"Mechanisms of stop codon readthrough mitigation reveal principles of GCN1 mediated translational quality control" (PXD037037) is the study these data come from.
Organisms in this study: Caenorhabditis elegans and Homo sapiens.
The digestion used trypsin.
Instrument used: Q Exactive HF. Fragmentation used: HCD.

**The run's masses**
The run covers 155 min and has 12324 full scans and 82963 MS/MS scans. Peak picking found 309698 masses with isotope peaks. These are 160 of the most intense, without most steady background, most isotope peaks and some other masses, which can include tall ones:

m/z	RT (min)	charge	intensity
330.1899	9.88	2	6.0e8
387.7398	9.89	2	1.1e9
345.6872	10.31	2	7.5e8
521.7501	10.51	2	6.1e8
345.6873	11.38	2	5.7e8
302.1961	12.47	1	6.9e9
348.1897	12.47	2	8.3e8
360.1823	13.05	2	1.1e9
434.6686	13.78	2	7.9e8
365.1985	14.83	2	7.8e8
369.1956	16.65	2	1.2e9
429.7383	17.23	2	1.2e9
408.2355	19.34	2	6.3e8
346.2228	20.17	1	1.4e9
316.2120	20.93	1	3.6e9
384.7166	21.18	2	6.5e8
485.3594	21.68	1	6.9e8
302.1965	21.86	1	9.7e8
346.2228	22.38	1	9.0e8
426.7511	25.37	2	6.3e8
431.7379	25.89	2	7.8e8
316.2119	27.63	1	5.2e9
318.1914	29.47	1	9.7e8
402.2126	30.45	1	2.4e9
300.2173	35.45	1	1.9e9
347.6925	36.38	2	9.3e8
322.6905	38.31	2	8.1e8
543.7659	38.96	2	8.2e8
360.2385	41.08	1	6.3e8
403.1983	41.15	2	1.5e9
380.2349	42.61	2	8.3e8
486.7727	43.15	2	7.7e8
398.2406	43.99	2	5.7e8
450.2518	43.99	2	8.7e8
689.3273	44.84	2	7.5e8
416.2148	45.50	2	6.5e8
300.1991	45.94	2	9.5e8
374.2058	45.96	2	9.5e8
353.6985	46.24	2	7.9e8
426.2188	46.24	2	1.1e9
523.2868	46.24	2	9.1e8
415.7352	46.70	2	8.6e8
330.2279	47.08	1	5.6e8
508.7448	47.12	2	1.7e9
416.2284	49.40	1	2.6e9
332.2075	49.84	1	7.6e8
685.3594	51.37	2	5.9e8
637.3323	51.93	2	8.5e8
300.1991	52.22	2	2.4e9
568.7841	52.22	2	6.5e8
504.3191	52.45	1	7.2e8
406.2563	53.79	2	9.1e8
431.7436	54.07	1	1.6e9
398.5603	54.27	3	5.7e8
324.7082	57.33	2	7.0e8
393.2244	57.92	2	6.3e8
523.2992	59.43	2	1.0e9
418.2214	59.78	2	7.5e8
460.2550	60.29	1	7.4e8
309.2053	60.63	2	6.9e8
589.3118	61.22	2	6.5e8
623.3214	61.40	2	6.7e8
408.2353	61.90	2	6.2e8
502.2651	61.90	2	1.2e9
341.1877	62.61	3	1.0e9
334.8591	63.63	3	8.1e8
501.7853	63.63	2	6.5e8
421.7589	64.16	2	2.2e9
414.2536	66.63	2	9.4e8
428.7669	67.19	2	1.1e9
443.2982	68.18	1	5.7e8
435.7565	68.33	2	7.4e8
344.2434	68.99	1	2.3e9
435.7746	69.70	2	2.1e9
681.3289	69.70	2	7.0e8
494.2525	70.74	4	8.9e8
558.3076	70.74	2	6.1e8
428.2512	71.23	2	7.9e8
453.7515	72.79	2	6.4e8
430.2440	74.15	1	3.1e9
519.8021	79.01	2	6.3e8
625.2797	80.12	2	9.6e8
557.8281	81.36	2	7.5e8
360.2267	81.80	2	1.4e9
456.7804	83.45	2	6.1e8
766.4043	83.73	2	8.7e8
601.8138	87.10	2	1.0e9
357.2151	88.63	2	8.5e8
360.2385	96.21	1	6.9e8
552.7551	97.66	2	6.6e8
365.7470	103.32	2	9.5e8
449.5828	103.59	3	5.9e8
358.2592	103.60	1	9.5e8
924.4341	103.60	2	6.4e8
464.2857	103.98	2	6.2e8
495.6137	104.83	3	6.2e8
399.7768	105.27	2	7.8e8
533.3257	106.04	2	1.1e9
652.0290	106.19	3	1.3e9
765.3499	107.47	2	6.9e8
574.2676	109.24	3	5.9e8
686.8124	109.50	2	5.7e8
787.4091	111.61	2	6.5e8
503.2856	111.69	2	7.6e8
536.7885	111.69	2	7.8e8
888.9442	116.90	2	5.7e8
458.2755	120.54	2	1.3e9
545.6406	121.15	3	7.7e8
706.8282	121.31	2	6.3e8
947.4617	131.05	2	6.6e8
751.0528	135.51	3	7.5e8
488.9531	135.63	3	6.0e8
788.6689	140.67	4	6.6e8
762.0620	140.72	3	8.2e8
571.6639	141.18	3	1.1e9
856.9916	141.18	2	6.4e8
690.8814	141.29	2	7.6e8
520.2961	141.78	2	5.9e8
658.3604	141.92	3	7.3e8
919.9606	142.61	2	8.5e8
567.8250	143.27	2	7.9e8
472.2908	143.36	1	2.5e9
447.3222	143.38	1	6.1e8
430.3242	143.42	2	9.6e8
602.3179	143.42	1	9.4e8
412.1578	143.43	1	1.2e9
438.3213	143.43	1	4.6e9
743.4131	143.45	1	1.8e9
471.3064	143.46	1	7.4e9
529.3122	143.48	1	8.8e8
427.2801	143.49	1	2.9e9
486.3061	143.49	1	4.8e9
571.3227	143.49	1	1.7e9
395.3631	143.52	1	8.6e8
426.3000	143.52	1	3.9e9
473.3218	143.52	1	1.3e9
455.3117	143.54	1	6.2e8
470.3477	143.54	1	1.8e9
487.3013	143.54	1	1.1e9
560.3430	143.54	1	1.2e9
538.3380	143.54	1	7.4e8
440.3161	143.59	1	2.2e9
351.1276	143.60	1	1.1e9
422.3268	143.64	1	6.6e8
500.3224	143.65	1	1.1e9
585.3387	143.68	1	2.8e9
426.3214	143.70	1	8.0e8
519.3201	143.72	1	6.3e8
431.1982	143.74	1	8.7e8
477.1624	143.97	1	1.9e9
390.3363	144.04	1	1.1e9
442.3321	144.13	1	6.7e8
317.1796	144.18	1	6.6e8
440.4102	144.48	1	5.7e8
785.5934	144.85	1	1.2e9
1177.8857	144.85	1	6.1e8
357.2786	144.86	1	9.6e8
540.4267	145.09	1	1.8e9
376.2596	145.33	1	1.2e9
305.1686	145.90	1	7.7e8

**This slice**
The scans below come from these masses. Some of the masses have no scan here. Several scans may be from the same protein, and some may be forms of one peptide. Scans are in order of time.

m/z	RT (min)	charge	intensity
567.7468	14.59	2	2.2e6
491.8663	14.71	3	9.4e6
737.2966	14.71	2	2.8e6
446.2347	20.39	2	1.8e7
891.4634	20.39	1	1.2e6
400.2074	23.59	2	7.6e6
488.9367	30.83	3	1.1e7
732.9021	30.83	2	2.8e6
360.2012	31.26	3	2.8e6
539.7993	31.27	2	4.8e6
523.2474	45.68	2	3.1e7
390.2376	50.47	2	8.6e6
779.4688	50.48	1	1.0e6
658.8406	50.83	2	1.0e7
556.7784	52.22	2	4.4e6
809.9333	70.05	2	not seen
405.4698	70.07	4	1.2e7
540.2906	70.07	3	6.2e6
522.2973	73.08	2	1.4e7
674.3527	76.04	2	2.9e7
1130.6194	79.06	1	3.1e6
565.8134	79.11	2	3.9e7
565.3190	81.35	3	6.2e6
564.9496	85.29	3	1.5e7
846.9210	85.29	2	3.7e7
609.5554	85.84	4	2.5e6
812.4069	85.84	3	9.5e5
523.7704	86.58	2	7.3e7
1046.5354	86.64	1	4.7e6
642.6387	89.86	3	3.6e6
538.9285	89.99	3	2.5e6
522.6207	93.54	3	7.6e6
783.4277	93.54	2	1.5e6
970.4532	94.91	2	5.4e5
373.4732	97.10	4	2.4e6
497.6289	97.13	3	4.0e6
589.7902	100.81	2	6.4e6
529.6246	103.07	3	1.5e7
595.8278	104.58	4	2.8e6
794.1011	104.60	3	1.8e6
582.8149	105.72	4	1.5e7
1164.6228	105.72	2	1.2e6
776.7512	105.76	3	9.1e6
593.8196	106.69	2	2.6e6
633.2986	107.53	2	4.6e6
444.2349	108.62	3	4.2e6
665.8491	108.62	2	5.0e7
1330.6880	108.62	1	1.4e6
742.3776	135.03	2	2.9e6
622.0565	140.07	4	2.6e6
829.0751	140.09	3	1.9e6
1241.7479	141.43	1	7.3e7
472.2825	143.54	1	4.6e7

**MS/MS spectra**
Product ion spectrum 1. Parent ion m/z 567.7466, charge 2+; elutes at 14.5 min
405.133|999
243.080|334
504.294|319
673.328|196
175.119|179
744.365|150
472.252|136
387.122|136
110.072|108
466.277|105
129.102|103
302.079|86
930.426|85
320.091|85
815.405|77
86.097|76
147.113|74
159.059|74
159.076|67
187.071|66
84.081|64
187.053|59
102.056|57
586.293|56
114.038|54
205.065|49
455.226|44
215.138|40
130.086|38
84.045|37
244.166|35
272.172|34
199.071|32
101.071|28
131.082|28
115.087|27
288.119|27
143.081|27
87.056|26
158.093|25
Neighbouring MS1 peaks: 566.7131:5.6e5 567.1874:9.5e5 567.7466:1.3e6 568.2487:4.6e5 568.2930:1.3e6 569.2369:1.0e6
Peptide call: CTDAASNPAER (99%)
Peaks accounted for:
y6	673.328
y1	175.119
y7	744.365
y4	472.252
b3-18	302.079
y9	930.426
b3	320.091
y8	815.405
b2-18	187.053
imm(E)	102.056
y5	586.293
b2	205.065
y4-17	455.226
imm(E-18)	84.045
int(TDA)	288.119
imm(N)	87.056
y1-17	158.093

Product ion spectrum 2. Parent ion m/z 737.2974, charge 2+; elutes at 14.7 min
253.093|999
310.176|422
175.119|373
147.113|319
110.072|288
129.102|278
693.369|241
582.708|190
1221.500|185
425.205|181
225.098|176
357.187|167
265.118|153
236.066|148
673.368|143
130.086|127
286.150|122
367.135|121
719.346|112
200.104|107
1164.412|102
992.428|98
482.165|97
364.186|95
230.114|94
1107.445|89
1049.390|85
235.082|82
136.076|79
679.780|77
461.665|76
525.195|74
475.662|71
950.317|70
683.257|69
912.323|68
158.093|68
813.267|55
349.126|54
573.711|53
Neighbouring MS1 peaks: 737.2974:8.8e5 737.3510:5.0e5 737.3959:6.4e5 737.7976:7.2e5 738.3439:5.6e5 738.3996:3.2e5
Peptide call: DHNDGNC(cam)HVDYK (99%)
Peaks accounted for:
b2	253.093
y2	310.176
y1	147.113
imm(H)	110.072
y1-18	129.102
b10^2+	582.708
y10	1221.500
y3	425.205
a2	225.098
y1-17	130.086
b3	367.135
b10	1164.412
y8	992.428
b4	482.165
y9	1107.445
b9	1049.390
b2-18	235.082
imm(Y)	136.076
y11^2+	679.780
b9^2+	525.195
b8^2+	475.662
b8	950.317
b7	813.267
b3-18	349.126
b10-18^2+	573.711

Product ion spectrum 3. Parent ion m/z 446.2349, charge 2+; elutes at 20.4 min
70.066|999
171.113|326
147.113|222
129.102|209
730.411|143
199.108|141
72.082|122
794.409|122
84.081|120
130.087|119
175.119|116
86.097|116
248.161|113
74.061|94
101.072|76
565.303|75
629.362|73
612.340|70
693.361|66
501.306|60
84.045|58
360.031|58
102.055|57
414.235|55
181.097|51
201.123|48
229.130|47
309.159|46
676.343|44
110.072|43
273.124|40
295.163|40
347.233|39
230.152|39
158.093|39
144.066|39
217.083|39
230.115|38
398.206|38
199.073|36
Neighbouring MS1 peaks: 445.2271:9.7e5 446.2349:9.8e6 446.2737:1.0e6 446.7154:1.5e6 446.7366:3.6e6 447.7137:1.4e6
Peptide call: PTQAM(ox)VTK (90%)
Peaks accounted for:
imm(P)	70.066
a2	171.113
y1	147.113
y1-18	129.102
y7-64	730.411
b2	199.108
imm(V)	72.082
y7	794.409
imm(K-17)	84.081
y1-17	130.087
y2	248.161
imm(T)	74.061
imm(Q)	101.072
y5	565.303
y6-64	629.362
y6	693.361
y5-64	501.306
imm(Q-17)	84.045
precursor-64^2+	414.235
b2-18	181.097
int(VT)	201.123
b3-18	309.159
y3	347.233
y2-18	230.152
int(TQ)	230.115
b4	398.206

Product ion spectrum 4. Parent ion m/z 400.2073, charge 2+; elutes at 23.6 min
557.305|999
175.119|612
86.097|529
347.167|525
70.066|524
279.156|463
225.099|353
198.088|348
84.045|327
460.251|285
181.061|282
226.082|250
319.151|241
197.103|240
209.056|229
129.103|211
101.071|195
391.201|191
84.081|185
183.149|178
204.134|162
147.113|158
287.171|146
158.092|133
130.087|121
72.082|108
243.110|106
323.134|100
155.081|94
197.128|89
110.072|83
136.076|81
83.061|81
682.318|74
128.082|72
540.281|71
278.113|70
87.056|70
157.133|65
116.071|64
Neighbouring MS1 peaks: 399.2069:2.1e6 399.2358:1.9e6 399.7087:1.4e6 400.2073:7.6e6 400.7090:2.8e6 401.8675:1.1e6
Peptide call: QNPLGDR (75%) or something unlisted (25%)
Peaks accounted for:
y5	557.305
y1	175.119
imm(L/I)	86.097
y3	347.167
imm(P)	70.066
y5^2+	279.156
b2-18	225.099
imm(Q-17)	84.045
y4	460.251
b2-17	226.082
a1	101.071
precursor-18^2+	391.201
y1-17	158.092
b2	243.110
b3-17	323.134
y5-17	540.281
imm(N)	87.056

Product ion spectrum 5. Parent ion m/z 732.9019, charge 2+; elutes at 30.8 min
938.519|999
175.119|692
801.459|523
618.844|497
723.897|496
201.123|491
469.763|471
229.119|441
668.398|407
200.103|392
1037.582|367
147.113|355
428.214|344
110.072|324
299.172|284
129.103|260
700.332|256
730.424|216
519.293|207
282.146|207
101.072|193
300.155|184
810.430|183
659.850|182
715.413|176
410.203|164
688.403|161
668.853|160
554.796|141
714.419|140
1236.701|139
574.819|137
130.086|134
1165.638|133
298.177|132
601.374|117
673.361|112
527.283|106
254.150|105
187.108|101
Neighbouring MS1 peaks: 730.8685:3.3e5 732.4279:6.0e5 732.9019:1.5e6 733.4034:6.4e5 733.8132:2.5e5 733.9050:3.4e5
Peptide call: EVAQVHAENAIRK (99%)
Peaks accounted for:
y8	938.519
y7	801.459
y11^2+	618.844
precursor-18^2+	723.897
a2	201.123
y8^2+	469.763
b2	229.119
int(AQ)	200.103
y9	1037.582
y1	147.113
b4	428.214
imm(H)	110.072
int(VAQ)	299.172
y1-18	129.103
y6	730.424
y9^2+	519.293
b3-18	282.146
imm(Q)	101.072
b3	300.155
b12^2+	659.850
b4-18	410.203
y10-17^2+	574.819
y1-17	130.086
y10	1165.638
y5	601.374
b5	527.283

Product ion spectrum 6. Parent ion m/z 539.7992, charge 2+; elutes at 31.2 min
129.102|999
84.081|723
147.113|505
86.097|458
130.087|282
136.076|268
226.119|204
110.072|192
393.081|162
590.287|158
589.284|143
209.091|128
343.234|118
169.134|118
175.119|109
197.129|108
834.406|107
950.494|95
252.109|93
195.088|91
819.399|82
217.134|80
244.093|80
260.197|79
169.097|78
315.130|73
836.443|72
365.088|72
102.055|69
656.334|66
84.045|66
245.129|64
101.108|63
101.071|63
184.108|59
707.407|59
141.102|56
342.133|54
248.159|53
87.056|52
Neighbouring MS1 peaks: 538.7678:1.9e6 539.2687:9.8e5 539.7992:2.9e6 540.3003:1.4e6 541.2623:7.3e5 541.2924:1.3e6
Peptide call: KNEAVNYIK (99%)
Peaks accounted for:
y1-18	129.102
imm(K-17)	84.081
y1	147.113
imm(L/I)	86.097
y1-17	130.087
imm(Y)	136.076
b2-17	226.119
y8	950.494
b7	819.399
y2	260.197
int(NEA)	315.130
y7	836.443
imm(E)	102.055
b6	656.334
imm(E-18)	84.045
a1	101.108
y6	707.407
imm(N)	87.056

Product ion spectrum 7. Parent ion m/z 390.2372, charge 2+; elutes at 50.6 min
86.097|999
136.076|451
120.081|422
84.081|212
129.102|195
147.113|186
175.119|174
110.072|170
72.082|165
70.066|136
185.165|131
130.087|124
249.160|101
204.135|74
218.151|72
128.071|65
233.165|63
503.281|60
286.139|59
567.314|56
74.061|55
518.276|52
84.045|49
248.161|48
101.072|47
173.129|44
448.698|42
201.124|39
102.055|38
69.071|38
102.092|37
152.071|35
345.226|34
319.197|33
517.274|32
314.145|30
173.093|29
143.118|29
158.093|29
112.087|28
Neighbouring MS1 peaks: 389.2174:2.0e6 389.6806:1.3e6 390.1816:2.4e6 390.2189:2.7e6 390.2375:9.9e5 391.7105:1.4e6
Peptide call: IVFTATK (95%)
Peaks accounted for:
imm(L/I)	86.097
imm(F)	120.081
imm(K-17)	84.081
y1-18	129.102
y1	147.113
imm(V)	72.082
a2	185.165
y1-17	130.087
y5	567.314
imm(T)	74.061
y2	248.161
y3	319.197
int(TA)	173.093

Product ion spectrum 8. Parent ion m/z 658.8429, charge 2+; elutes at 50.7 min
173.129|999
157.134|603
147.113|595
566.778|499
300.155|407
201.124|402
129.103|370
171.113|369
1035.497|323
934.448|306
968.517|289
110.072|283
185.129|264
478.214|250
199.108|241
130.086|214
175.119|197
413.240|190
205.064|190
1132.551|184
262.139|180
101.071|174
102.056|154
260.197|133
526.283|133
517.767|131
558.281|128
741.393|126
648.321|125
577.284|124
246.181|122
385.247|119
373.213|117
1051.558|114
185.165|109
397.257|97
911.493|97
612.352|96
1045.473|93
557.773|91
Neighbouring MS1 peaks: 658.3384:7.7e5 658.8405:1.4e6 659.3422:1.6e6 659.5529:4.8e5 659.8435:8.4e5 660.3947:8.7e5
Peptide call: ALPTGTQAVSEDK (99%)
Peaks accounted for:
a2	157.134
y1	147.113
y11^2+	566.778
y1-18	129.103
y10	1035.497
y9	934.448
b2	185.129
y4	478.214
y1-17	130.086
y11	1132.551
y2	262.139
imm(Q)	101.071
imm(E)	102.056
y6	648.321
y5	577.284
y11-18^2+	557.773

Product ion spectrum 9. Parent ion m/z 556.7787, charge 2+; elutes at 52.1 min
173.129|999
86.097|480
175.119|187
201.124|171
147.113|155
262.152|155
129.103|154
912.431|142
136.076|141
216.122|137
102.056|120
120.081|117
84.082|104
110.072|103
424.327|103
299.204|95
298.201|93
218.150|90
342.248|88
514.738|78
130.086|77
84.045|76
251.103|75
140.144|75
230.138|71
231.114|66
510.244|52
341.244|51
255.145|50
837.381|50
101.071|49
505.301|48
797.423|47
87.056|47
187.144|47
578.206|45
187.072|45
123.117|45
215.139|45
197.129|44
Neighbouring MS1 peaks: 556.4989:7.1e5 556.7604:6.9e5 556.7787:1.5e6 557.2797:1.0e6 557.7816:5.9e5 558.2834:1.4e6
Peptide call: SIDYESTVAK (90%)
Peaks accounted for:
a2	173.129
imm(L/I)	86.097
b2	201.124
y1	147.113
y1-18	129.103
y8	912.431
imm(Y)	136.076
imm(E)	102.056
imm(K-17)	84.082
y2	218.150
y1-17	130.086
imm(E-18)	84.045
y5	505.301

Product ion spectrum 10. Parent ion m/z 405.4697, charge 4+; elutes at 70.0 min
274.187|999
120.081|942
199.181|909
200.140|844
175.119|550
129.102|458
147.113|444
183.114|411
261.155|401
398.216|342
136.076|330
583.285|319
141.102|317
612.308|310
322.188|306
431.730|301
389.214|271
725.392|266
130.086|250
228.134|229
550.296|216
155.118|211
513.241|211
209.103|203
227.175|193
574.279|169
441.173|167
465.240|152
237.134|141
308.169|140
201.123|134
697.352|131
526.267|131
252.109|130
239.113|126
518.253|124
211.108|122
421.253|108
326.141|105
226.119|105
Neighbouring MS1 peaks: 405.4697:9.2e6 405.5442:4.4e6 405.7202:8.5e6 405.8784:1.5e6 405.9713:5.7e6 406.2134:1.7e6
Peptide call: IINIDSTHIVDHNK (99%)
Peaks accounted for:
a2	199.181
y1-18	129.102
y1	147.113
y2	261.155
y3	398.216
y10^2+	583.285
y5	612.308
y7^2+	431.730
y6	725.392
y1-17	130.086
y4	513.241
b2	227.175
y10-18^2+	574.279
int(DSTH)	441.173
Likely co-fragmented peptide: LAHVEFEDVR, charge 3, m/z 405.54; its peaks: y1 175.119, y2 274.187, b3 322.188, y3 389.214, b4 421.253, y4 518.253, b5 550.296

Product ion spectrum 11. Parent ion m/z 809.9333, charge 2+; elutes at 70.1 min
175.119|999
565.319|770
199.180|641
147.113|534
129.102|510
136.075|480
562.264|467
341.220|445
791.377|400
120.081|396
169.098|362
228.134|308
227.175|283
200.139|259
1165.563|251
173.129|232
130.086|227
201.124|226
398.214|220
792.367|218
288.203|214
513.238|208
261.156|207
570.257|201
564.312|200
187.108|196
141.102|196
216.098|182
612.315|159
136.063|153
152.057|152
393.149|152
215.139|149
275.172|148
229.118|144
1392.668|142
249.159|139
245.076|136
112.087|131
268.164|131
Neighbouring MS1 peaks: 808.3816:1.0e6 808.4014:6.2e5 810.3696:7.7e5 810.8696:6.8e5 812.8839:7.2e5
The same neutral mass as scan 10, in a different charge state and at about the same time. The peaks in common include that scan's b2, y1, y2, y3, y4 and y5.
Peptide call: IINIDSTHIVDHNK (99%)
Peaks accounted for:
a2	199.180
y1	147.113
y1-18	129.102
b3	341.220
b2	227.175
y10	1165.563
y1-17	130.086
y3	398.214
y4	513.238
y2	261.156
y5	612.315
y12	1392.668

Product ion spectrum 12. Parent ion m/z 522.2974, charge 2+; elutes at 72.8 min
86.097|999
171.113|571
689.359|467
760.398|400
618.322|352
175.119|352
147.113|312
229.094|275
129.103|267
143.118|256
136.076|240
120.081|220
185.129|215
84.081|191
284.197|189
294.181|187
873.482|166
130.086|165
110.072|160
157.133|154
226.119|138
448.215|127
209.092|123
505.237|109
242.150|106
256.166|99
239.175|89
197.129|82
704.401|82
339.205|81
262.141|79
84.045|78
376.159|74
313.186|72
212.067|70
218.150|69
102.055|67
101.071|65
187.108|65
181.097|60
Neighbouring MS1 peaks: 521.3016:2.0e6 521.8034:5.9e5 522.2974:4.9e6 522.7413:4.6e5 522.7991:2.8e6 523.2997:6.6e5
Peptide call: VALAAGLSADR (99%)
Peaks accounted for:
imm(L/I)	86.097
b2	171.113
y7	689.359
y8	760.398
y6	618.322
y1	175.119
a2	143.118
int(AL)	185.129
b3	284.197
y9	873.482
int(AL-28)	157.133
y4	448.215
int(AGL)	242.150
int(ALA)	256.166
int(LAAG)	313.186

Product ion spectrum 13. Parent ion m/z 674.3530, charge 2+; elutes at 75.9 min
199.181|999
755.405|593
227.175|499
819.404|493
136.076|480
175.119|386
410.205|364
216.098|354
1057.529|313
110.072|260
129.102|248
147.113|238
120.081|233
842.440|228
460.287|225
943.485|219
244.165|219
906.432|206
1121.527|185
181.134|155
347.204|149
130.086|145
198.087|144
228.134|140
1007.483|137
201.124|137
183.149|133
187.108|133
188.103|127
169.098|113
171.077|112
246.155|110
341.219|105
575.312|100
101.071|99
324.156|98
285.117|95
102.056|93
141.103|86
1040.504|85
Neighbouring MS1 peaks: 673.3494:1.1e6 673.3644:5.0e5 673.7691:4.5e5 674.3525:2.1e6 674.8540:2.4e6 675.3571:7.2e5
Peptide call: LLNTSPM(ox)DITAR (99%)
Peaks accounted for:
a2	199.181
y7-64	755.405
b2	227.175
y7	819.404
y1	175.119
y7^2+	410.205
int(NT)	216.098
y10-64	1057.529
y8-64	842.440
y4	460.287
y9-64	943.485
y8	906.432
y10	1121.527
y3	347.204
int(NT-18)	198.087
int(LN)	228.134
y9	1007.483
int(NT-28)	188.103
y2	246.155
b3	341.219
y5	575.312

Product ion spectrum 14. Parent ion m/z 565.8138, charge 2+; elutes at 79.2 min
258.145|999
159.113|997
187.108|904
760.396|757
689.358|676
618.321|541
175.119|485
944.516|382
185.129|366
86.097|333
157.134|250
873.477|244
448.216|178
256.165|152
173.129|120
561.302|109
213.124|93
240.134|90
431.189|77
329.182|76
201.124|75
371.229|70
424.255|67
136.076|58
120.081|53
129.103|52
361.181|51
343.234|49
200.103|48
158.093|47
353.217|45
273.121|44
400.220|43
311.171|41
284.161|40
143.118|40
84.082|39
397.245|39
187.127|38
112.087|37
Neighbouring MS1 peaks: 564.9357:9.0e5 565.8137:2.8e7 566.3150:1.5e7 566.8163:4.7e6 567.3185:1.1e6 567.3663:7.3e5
Relative to scan 12, the neutral mass is about 87.03 Da heavier. Recurring here: scan 12's y1, y4, y6, y7, y8 and y9. Moved by the same mass: that scan's b2 to 258.145 (b3 here), b3 to 371.229 (b4 here).
Peptide call: SVALAAGLSADR (99%)
Peaks accounted for:
b3	258.145
a2	159.113
b2	187.108
y8	760.396
y7	689.358
y6	618.321
y1	175.119
y10	944.516
int(AL)	185.129
imm(L/I)	86.097
int(AL-28)	157.134
y9	873.477
y4	448.216
int(ALA)	256.165
int(LS-28)	173.129
y5	561.302
b3-18	240.134
y4-17	431.189
int(AGLS)	329.182
int(LS)	201.124
b4	371.229
b5-18	424.255
y3	361.181
a4	343.234
int(AAG)	200.103
y1-17	158.093
b4-18	353.217
y2-17	273.121
imm(R-17)	112.087

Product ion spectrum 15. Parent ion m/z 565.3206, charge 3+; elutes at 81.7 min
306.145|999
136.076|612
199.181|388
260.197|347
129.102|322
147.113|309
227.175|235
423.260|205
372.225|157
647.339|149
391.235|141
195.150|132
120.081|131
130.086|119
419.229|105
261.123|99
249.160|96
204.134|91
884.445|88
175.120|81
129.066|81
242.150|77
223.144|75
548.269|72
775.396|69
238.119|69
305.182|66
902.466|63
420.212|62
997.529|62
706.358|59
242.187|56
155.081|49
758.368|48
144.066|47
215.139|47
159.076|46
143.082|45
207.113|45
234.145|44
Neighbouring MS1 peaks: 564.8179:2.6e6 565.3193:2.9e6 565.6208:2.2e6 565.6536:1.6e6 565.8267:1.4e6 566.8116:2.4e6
Peptide call: KLELAQFHGQGIPAGK (75%) or something unlisted (25%)
Peaks accounted for:
y1-18	129.102
y1	147.113
y4	372.225
imm(F)	120.081
y1-17	130.086
y2	204.134
b2	242.187
b4-17^2+	234.145

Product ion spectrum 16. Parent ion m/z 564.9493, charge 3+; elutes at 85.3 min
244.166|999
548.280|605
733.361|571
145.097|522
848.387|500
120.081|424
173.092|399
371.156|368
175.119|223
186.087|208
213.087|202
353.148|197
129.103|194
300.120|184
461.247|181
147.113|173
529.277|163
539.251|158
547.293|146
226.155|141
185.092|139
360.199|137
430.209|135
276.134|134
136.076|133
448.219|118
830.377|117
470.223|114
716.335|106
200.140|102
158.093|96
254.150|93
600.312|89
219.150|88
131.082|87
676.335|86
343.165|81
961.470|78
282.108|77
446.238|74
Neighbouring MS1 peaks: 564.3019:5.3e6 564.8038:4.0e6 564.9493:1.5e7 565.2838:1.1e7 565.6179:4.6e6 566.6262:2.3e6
Peptide call: TAAGFVANIDGQSTNAR (99%)
Peaks accounted for:
y5	548.280
y7	733.361
a2	145.097
y8	848.387
imm(F)	120.081
b2	173.092
y1	175.119
int(AN)	186.087
y4	461.247
b6-18	529.277
b6	547.293
y3	360.199
b5-18	430.209
int(AGF)	276.134
b5	448.219
y8-18	830.377
y7-17	716.335
y1-17	158.093
b7-18	600.312
y6	676.335
y9	961.470

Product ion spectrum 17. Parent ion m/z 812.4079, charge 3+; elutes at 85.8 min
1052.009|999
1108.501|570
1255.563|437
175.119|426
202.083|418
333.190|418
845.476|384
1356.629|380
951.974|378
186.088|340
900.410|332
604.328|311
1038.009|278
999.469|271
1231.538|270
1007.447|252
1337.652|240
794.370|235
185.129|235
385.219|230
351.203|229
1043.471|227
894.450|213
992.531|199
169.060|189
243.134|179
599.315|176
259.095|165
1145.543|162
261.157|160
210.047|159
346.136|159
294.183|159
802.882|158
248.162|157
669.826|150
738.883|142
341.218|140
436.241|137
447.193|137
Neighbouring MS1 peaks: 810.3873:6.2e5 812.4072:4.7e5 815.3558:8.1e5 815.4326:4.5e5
Peptide call: RLDQEEEVVPAIRHDDAEWK (90%)
Peaks accounted for:
b18^2+	1052.009
y2	333.190
b16^2+	951.974
b7	900.410
b8	999.469
y11	1337.652
b3	385.219
b15^2+	894.450

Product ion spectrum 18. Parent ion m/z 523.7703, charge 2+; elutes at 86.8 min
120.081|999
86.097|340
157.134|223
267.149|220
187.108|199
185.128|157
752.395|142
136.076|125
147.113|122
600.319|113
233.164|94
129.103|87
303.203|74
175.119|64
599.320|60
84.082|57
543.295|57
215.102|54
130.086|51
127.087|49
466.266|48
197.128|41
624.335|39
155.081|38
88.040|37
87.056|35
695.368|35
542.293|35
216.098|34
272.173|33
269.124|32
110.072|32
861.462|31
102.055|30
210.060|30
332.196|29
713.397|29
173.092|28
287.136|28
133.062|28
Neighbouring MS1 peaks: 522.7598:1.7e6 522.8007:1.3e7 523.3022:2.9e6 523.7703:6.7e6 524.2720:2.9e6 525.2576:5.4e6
Peptide call: FFGASAYGVK (99%)
Peaks accounted for:
imm(F)	120.081
a2	267.149
y8	752.395
imm(Y)	136.076
y1	147.113
y1-18	129.103
y3	303.203
imm(K-17)	84.082
y1-17	130.086
y4	466.266
y6	624.335
y7	695.368
int(GAS)	216.098
int(GASA)	287.136

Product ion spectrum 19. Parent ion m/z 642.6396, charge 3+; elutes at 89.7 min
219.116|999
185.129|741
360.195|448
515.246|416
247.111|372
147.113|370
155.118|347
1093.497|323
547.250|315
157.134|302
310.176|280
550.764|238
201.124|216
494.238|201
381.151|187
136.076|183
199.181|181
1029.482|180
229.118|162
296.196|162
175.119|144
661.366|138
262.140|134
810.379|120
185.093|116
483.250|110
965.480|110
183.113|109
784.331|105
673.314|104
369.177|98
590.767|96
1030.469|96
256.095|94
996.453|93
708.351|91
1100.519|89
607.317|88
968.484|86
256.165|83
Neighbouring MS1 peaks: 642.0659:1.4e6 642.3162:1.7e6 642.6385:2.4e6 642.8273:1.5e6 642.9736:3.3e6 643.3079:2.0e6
Peptide call: M(ox)VILDGTSPGEHSFEYK (99%)
Peaks accounted for:
a2	219.116
b3	360.195
b2	247.111
y1	147.113
y9	1093.497
y9^2+	547.250
y2	310.176
int(LD-28)	201.124
imm(Y)	136.076
int(LD)	229.118
b3-64	296.196
y6	810.379
int(SP)	185.093
b2-64	183.113
y5	673.314
y10^2+	590.767

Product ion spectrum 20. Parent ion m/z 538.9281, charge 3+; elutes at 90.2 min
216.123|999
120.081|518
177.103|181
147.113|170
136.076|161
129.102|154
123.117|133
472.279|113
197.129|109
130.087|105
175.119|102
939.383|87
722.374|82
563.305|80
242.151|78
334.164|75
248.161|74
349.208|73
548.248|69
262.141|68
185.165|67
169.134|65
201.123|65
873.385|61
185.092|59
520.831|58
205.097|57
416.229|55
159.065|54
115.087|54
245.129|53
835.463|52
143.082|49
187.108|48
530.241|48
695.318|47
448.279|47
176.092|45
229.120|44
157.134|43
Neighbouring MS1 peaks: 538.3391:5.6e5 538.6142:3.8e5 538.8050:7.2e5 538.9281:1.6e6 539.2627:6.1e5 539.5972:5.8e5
Peptide call: FERDFEDLDVTTK (99%)
Peaks accounted for:
imm(F)	120.081
y1	147.113
y1-18	129.102
y1-17	130.087
b7	939.383
y5	563.305
y2	248.161
y3	349.208
b4	548.248
b4-18	530.241
b5	695.318
y4	448.279

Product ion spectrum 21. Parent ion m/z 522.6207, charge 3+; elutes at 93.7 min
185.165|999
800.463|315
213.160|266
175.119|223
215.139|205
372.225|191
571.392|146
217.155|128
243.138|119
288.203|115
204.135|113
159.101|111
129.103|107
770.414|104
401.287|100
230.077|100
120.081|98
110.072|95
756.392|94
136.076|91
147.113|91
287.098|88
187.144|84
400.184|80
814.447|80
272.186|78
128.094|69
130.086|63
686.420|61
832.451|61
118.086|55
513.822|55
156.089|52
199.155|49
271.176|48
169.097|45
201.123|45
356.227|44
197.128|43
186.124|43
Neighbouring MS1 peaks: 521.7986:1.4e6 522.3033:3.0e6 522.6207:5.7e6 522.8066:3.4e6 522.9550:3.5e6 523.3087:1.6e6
Peptide call: LELAQFHGQGIPAGK (90%)
Peaks accounted for:
a2	215.139
y4	372.225
b2	243.138
y2	204.135
y1-18	129.103
imm(F)	120.081
imm(H)	110.072
y1	147.113
y1-17	130.086
y2-18	186.124

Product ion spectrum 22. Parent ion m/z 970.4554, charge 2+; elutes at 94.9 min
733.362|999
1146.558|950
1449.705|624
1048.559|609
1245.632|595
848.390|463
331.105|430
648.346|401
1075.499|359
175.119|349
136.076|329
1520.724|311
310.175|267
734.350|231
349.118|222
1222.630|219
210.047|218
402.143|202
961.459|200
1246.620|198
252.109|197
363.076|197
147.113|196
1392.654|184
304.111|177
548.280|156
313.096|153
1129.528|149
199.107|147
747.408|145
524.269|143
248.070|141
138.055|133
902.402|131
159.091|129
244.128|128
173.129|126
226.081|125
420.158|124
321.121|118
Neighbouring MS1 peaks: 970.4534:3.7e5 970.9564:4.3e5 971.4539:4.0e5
Relative to scan 16, the neutral mass is about 247.07 Da heavier. Shared peaks include scan 16's y1, y5, y7, y8 and y9. Shifted by that mass: that scan's b2 to 420.158 (b4 here).
Peptide call: C(cam)STAAGFVANIDGQSTNAR (99%)
Peaks accounted for:
y7	733.362
y11	1146.558
y14	1449.705
y12	1245.632
y8	848.390
b3-18	331.105
y10	1075.499
y1	175.119
y15	1520.724
b3	349.118
b4-18	402.143
y9	961.459
y5	548.280
y11-17	1129.528
b2	248.070
int(TAA)	244.128
b4	420.158
a3	321.121

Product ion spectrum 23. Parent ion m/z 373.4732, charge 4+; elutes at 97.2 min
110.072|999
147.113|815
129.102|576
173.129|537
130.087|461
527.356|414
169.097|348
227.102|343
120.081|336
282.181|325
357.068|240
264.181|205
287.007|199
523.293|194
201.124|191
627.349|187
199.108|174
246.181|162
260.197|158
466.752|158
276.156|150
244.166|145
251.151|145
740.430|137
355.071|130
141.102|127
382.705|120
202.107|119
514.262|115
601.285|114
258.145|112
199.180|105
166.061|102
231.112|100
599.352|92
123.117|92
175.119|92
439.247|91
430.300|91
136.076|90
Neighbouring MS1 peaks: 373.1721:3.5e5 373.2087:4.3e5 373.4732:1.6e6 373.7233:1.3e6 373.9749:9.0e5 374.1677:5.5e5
Peptide call: SLRDEILHPAIVK (99%)
Peaks accounted for:
imm(H)	110.072
y1	147.113
y1-18	129.102
a2	173.129
y1-17	130.087
y5	527.356
int(PA)	169.097
int(PAI)	282.181
y5^2+	264.181
b2	201.124
y2	246.181
int(LH)	251.151
int(PA-28)	141.102
int(LRDE)	514.262
y4	430.300

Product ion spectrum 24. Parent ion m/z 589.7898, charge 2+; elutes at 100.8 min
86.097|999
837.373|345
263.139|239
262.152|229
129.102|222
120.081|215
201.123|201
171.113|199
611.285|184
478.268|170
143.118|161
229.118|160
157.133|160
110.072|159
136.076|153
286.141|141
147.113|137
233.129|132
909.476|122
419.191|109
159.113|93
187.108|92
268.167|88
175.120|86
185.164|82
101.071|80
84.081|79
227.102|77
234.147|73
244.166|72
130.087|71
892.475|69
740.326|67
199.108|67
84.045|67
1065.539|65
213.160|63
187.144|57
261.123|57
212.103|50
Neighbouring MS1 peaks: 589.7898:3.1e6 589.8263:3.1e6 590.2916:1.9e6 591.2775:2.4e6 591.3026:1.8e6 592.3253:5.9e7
Peptide call: LDIPESFDSR (99%)
Peaks accounted for:
imm(L/I)	86.097
y7	837.373
y2	262.152
imm(F)	120.081
a2	201.123
y5	611.285
b2	229.118
y7^2+	419.191
y1	175.120
int(PE)	227.102
y6	740.326
int(PE-28)	199.108
imm(E-18)	84.045

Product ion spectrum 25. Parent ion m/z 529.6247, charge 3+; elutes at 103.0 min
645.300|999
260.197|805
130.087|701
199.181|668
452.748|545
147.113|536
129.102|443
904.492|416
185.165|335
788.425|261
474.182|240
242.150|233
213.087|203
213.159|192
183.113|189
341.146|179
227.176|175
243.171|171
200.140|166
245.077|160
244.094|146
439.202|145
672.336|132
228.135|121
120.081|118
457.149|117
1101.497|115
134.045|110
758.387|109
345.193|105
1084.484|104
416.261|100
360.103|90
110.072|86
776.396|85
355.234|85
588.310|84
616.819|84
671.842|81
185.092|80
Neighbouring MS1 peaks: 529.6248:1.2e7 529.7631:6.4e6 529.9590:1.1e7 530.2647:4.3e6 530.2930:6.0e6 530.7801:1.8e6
Peptide call: ILQVNDPREFDLK (90%)
Peaks accounted for:
int(PREFD)	645.300
y2	260.197
y1-17	130.087
a2	199.181
y7^2+	452.748
y1	147.113
y1-18	129.102
y7	904.492
int(LQ)	242.150
int(DP)	213.087
b2	227.176
y2-17	243.171
int(QV-28)	200.140
y11-17^2+	672.336
int(QV)	228.135
imm(F)	120.081
int(PREFDL)	758.387
b3	355.234
y10^2+	616.819
y11-18^2+	671.842
int(DP-28)	185.092

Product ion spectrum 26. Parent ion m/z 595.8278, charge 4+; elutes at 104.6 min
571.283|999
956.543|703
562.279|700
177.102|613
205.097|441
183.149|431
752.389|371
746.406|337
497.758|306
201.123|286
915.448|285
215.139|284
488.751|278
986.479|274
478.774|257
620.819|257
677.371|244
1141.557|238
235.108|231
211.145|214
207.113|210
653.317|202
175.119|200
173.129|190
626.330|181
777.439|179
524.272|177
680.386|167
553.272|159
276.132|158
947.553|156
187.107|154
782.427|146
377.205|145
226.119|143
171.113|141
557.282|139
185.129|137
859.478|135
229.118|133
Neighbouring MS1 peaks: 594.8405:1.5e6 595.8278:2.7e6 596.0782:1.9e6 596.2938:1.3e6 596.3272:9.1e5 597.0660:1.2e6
Peptide call: RSHLSVGSTSEVALPITQQELK (90%)
Peaks accounted for:
b11^2+	571.283
y8	956.543
b11-18^2+	562.279
int(LP-28)	183.149
y6	746.406
b10-18^2+	497.758
int(LS)	201.123
int(IT)	215.139
y8^2+	478.774
b12^2+	620.819
b11	1141.557
int(LP)	211.145
int(LS-28)	173.129
b6	680.386
int(SV)	187.107
int(VA)	171.113
int(AL)	185.129
int(EV)	229.118
Likely co-fragmented peptide: GFAYVEFTEK, charge 2, m/z 595.79; its peaks: b2 205.097, y3 377.205, y4 524.272, y5 653.317, y6 752.389, y7 915.448, y8 986.479

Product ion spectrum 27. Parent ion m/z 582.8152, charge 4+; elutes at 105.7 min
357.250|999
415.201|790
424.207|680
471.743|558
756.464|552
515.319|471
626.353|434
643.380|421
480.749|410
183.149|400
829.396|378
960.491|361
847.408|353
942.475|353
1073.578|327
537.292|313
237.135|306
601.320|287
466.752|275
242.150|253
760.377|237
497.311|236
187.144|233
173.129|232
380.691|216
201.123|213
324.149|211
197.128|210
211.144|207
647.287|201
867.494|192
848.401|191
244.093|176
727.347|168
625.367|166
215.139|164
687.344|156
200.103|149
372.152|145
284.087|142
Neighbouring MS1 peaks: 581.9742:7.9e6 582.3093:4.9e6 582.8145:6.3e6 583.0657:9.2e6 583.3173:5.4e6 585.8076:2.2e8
Peptide call: VHGSHELSILQN(deam)GAQLQGTPIK (95%)
Peaks accounted for:
y3	357.250
b8-18^2+	415.201
b8^2+	424.207
b9-18^2+	471.743
y7	756.464
y5	515.319
y6-17	626.353
y6	643.380
b9^2+	480.749
int(PI-28)	183.149
b8-18	829.396
b9	960.491
b8	847.408
b9-18	942.475
b10	1073.578
b10^2+	537.292
b2	237.135
b11^2+	601.320
int(LQ)	242.150
b7	760.377
y5-18	497.311
int(LS-28)	173.129
b7^2+	380.691
int(LS)	201.123
b6^2+	324.149
int(PI)	211.144
b6	647.287
y8-17	867.494
int(QN(deam))	244.093
y6-18	625.367
b13^2+	687.344
int(AQ)	200.103
int(QN(deam)GA)	372.152

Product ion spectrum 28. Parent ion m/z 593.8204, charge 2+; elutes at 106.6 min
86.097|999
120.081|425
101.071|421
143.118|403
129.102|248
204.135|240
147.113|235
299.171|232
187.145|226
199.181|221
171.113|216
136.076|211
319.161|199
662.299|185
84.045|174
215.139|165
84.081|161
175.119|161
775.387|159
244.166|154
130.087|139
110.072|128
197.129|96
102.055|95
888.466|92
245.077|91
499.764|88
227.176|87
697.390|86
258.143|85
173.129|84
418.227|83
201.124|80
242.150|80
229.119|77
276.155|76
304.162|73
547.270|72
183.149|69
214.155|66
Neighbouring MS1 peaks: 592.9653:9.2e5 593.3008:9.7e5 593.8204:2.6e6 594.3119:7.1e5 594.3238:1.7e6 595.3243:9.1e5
Peptide call: GLQLIDEVN(deam)GK (99%)
Peaks accounted for:
imm(L/I)	86.097
imm(Q)	101.071
a2	143.118
y1-18	129.102
y2	204.135
y1	147.113
b3	299.171
int(LI-28)	199.181
b2	171.113
y3	319.161
y6	662.299
imm(E-18)	84.045
imm(K-17)	84.081
y7	775.387
y1-17	130.087
imm(E)	102.055
y8	888.466
int(DE)	245.077
y9-18^2+	499.764
int(LI)	227.176
y4	418.227
int(ID-28)	201.124
int(LQ)	242.150
int(ID)	229.119
y5	547.270
int(LQ-28)	214.155

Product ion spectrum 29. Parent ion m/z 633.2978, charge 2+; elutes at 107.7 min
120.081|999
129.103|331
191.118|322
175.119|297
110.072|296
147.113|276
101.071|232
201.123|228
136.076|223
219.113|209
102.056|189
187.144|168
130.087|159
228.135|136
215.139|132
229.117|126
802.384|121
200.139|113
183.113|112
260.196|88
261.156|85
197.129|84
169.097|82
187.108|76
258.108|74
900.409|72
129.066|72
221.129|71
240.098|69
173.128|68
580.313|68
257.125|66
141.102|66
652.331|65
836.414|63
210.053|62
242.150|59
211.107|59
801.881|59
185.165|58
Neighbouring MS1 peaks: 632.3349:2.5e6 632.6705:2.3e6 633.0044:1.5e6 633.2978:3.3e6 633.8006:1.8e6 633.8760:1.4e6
Peptide call: FAFTM(ox)YDLNK (99%)
Peaks accounted for:
imm(F)	120.081
y1-18	129.103
a2	191.118
y1	147.113
imm(Y)	136.076
b2	219.113
y1-17	130.087
y2	261.156
y7	900.409
y5	652.331
y7-64	836.414

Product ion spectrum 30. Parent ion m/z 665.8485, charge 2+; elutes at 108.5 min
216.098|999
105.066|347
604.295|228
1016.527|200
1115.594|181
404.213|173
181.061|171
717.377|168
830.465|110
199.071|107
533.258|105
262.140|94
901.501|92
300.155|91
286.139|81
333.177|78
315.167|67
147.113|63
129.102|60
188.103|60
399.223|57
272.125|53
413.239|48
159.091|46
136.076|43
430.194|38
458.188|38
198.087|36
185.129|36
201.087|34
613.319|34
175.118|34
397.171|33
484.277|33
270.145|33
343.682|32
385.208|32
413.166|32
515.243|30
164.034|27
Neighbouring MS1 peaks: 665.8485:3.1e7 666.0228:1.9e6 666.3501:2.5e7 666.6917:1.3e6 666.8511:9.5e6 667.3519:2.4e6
Peptide call: SQVDALIAEAADK (99%)
Peaks accounted for:
b2	216.098
y6	604.295
y10	1016.527
y11	1115.594
y4	404.213
y7	717.377
y8	830.465
b2-17	199.071
y5	533.258
y2	262.140
y9	901.501
int(DAL)	300.155
int(VDA)	286.139
y3	333.177
b3	315.167
y1	147.113
y1-18	129.102
a2	188.103
int(VDAL)	399.223
int(AEA)	272.125
int(DALI)	413.239
b4	430.194
b2-18	198.087
int(AL)	185.129
int(AE)	201.087
int(IAEA)	385.208
b4-17	413.166
y5-18	515.243

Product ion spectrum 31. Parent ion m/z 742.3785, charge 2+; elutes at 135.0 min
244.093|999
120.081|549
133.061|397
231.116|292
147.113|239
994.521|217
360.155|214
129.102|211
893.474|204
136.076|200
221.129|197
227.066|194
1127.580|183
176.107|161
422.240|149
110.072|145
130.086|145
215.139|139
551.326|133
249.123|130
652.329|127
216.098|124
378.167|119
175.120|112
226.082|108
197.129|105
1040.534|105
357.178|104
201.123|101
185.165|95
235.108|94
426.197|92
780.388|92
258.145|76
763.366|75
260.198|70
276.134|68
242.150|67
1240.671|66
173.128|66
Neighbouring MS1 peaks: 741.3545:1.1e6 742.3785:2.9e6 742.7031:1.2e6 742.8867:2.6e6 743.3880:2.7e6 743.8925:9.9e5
Peptide call: DQLSFLQTEFQK (99%)
Peaks accounted for:
b2	244.093
imm(F)	120.081
y1	147.113
int(TEF-18)	360.155
y1-18	129.102
y7	893.474
b2-17	227.066
y9	1127.580
y3	422.240
y1-17	130.086
y5	652.329
a2	216.098
int(TEF)	378.167
b2-18	226.082
y8	1040.534
b3	357.178
int(LS)	201.123
int(SF)	235.108
b4-18	426.197
y6	780.388
y2-17	258.145
y6-17	763.366
int(FQ)	276.134
int(QL)	242.150
y10	1240.671
int(LS-28)	173.128

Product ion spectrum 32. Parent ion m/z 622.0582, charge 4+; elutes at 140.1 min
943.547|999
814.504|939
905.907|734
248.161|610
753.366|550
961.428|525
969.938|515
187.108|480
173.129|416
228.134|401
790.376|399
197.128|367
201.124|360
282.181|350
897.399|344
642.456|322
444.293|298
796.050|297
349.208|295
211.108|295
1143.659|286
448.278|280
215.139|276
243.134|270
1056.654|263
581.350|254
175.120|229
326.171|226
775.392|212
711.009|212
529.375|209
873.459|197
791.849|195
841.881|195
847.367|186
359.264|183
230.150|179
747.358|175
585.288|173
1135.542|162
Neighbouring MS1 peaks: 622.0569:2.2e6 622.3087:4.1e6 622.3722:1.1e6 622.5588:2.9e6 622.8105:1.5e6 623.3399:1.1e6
Compared with scan 20, the neutral mass is about 870.44 Da heavier. Shared peaks include scan 20's y2, y3 and y4.
Peptide call: VQQLMDRFERDFEDLDVTTK (90%)
Peaks accounted for:
y2	248.161
y18^3+	753.366
b2	228.134
y19^3+	796.050
y3	349.208
b2-17	211.108
y4	448.278
y2-18	230.150
Likely co-fragmented peptide: VSIEGDLGLIVK, charge 2, m/z 621.87; its peaks: b2 187.108, y3 359.264, y5 529.375, y6 642.456, y8 814.504, y9 943.547, y11 1143.659

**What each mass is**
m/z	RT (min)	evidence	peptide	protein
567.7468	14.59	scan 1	CTDAASNPAER	Secreted protein (Q9XWU9)
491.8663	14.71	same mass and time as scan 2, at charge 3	DHNDGNC(cam)HVDYK	fln-1
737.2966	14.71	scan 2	DHNDGNC(cam)HVDYK	fln-1
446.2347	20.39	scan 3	PTQAM(ox)VTK	mlc-3
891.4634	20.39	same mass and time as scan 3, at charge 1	PTQAM(ox)VTK	mlc-3
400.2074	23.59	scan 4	QNPLGDR (uncertain)	pbo-1, if the peptide is right
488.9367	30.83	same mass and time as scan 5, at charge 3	EVAQVHAENAIRK	did-2
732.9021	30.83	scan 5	EVAQVHAENAIRK	did-2
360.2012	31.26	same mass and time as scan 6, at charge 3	KNEAVNYIK	did-2
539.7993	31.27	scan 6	KNEAVNYIK	did-2
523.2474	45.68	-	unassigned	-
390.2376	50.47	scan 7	IVFTATK	fln-1
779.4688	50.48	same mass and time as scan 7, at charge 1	IVFTATK	fln-1
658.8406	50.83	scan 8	ALPTGTQAVSEDK	did-2
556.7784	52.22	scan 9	SIDYESTVAK	Growth hormone-inducible transmembrane protein (P91373)
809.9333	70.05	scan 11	IINIDSTHIVDHNK	fln-1
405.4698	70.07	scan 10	IINIDSTHIVDHNK	fln-1
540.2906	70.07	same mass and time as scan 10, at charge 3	IINIDSTHIVDHNK	fln-1
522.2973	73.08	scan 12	VALAAGLSADR	Secreted protein (Q9XWU9)
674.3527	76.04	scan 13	LLNTSPM(ox)DITAR	fln-1
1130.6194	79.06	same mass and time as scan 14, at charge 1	SVALAAGLSADR	Secreted protein (Q9XWU9)
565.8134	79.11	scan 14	SVALAAGLSADR	Secreted protein (Q9XWU9)
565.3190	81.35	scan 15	KLELAQFHGQGIPAGK (uncertain)	fln-1, if the peptide is right
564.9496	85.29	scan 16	TAAGFVANIDGQSTNAR	Secreted protein (Q9XWU9)
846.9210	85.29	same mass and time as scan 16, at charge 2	TAAGFVANIDGQSTNAR	Secreted protein (Q9XWU9)
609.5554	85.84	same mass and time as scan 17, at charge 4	RLDQEEEVVPAIRHDDAEWK	fln-1
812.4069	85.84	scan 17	RLDQEEEVVPAIRHDDAEWK	fln-1
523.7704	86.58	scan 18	FFGASAYGVK	cpr-6
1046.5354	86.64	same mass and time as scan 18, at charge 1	FFGASAYGVK	cpr-6
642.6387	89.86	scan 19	M(ox)VILDGTSPGEHSFEYK	fln-1
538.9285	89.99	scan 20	FERDFEDLDVTTK	did-2
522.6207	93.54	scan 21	LELAQFHGQGIPAGK	fln-1
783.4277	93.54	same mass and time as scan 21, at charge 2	LELAQFHGQGIPAGK	fln-1
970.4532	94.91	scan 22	C(cam)STAAGFVANIDGQSTNAR	Secreted protein (Q9XWU9)
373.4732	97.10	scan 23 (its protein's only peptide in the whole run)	SLRDEILHPAIVK	Uncharacterized protein (Q6BES8) (rests on one peptide)
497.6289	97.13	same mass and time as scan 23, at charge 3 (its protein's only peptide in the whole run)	SLRDEILHPAIVK	Uncharacterized protein (Q6BES8) (rests on one peptide)
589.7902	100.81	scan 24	LDIPESFDSR	cpr-6
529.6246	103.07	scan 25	ILQVNDPREFDLK	fln-1
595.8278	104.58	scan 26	RSHLSVGSTSEVALPITQQELK	fln-1
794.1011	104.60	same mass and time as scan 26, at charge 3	RSHLSVGSTSEVALPITQQELK	fln-1
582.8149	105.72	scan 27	VHGSHELSILQN(deam)GAQLQGTPIK	fln-1
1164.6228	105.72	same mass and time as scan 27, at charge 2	VHGSHELSILQN(deam)GAQLQGTPIK	fln-1
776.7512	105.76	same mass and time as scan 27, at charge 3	VHGSHELSILQN(deam)GAQLQGTPIK	fln-1
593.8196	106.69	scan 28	GLQLIDEVN(deam)GK	fln-1
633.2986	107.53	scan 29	FAFTM(ox)YDLNK	pbo-1
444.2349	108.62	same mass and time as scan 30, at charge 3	SQVDALIAEAADK	did-2
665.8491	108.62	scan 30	SQVDALIAEAADK	did-2
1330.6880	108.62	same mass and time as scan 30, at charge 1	SQVDALIAEAADK	did-2
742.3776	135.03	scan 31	DQLSFLQTEFQK	pix-1
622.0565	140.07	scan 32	VQQLMDRFERDFEDLDVTTK	did-2
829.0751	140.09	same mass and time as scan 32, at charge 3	VQQLMDRFERDFEDLDVTTK	did-2
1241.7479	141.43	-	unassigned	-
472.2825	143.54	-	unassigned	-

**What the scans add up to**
- Scans 1, 12, 14, 16 and 22: 5 peptides of Secreted protein (CELE_Y37D8A.19, Q9XWU9). These scans cover residues 35-64 and 71-82 of its 101 residues.
- Scans 2, 7, 10, 11, 13, 17, 19, 21, 25, 26, 27 and 28: 11 peptides of Calponin-homology (CH) domain-containing protein (fln-1, U4PBJ9). These scans cover residues 6-25, 104-117, 272-284, 401-417, 868-878, 1293-1299, 1451-1472, 1574-1595, 1782-1793, 1903-1914 and 1951-1965 of its 2259 residues. Scan 15 may belong here too.
- Scans 5, 6, 8, 20, 30 and 32: 6 peptides of Charged multivesicular body protein 1b (did-2, Q9TXI3). These scans cover residues 52-73, 117-136, 153-165 and 181-193 of its 205 residues.
- Scans 18 and 24: 2 peptides of Cathepsin B-like cysteine proteinase 6 (cpr-6, P43510). These scans cover residues 103-112 and 251-260 of its 379 residues.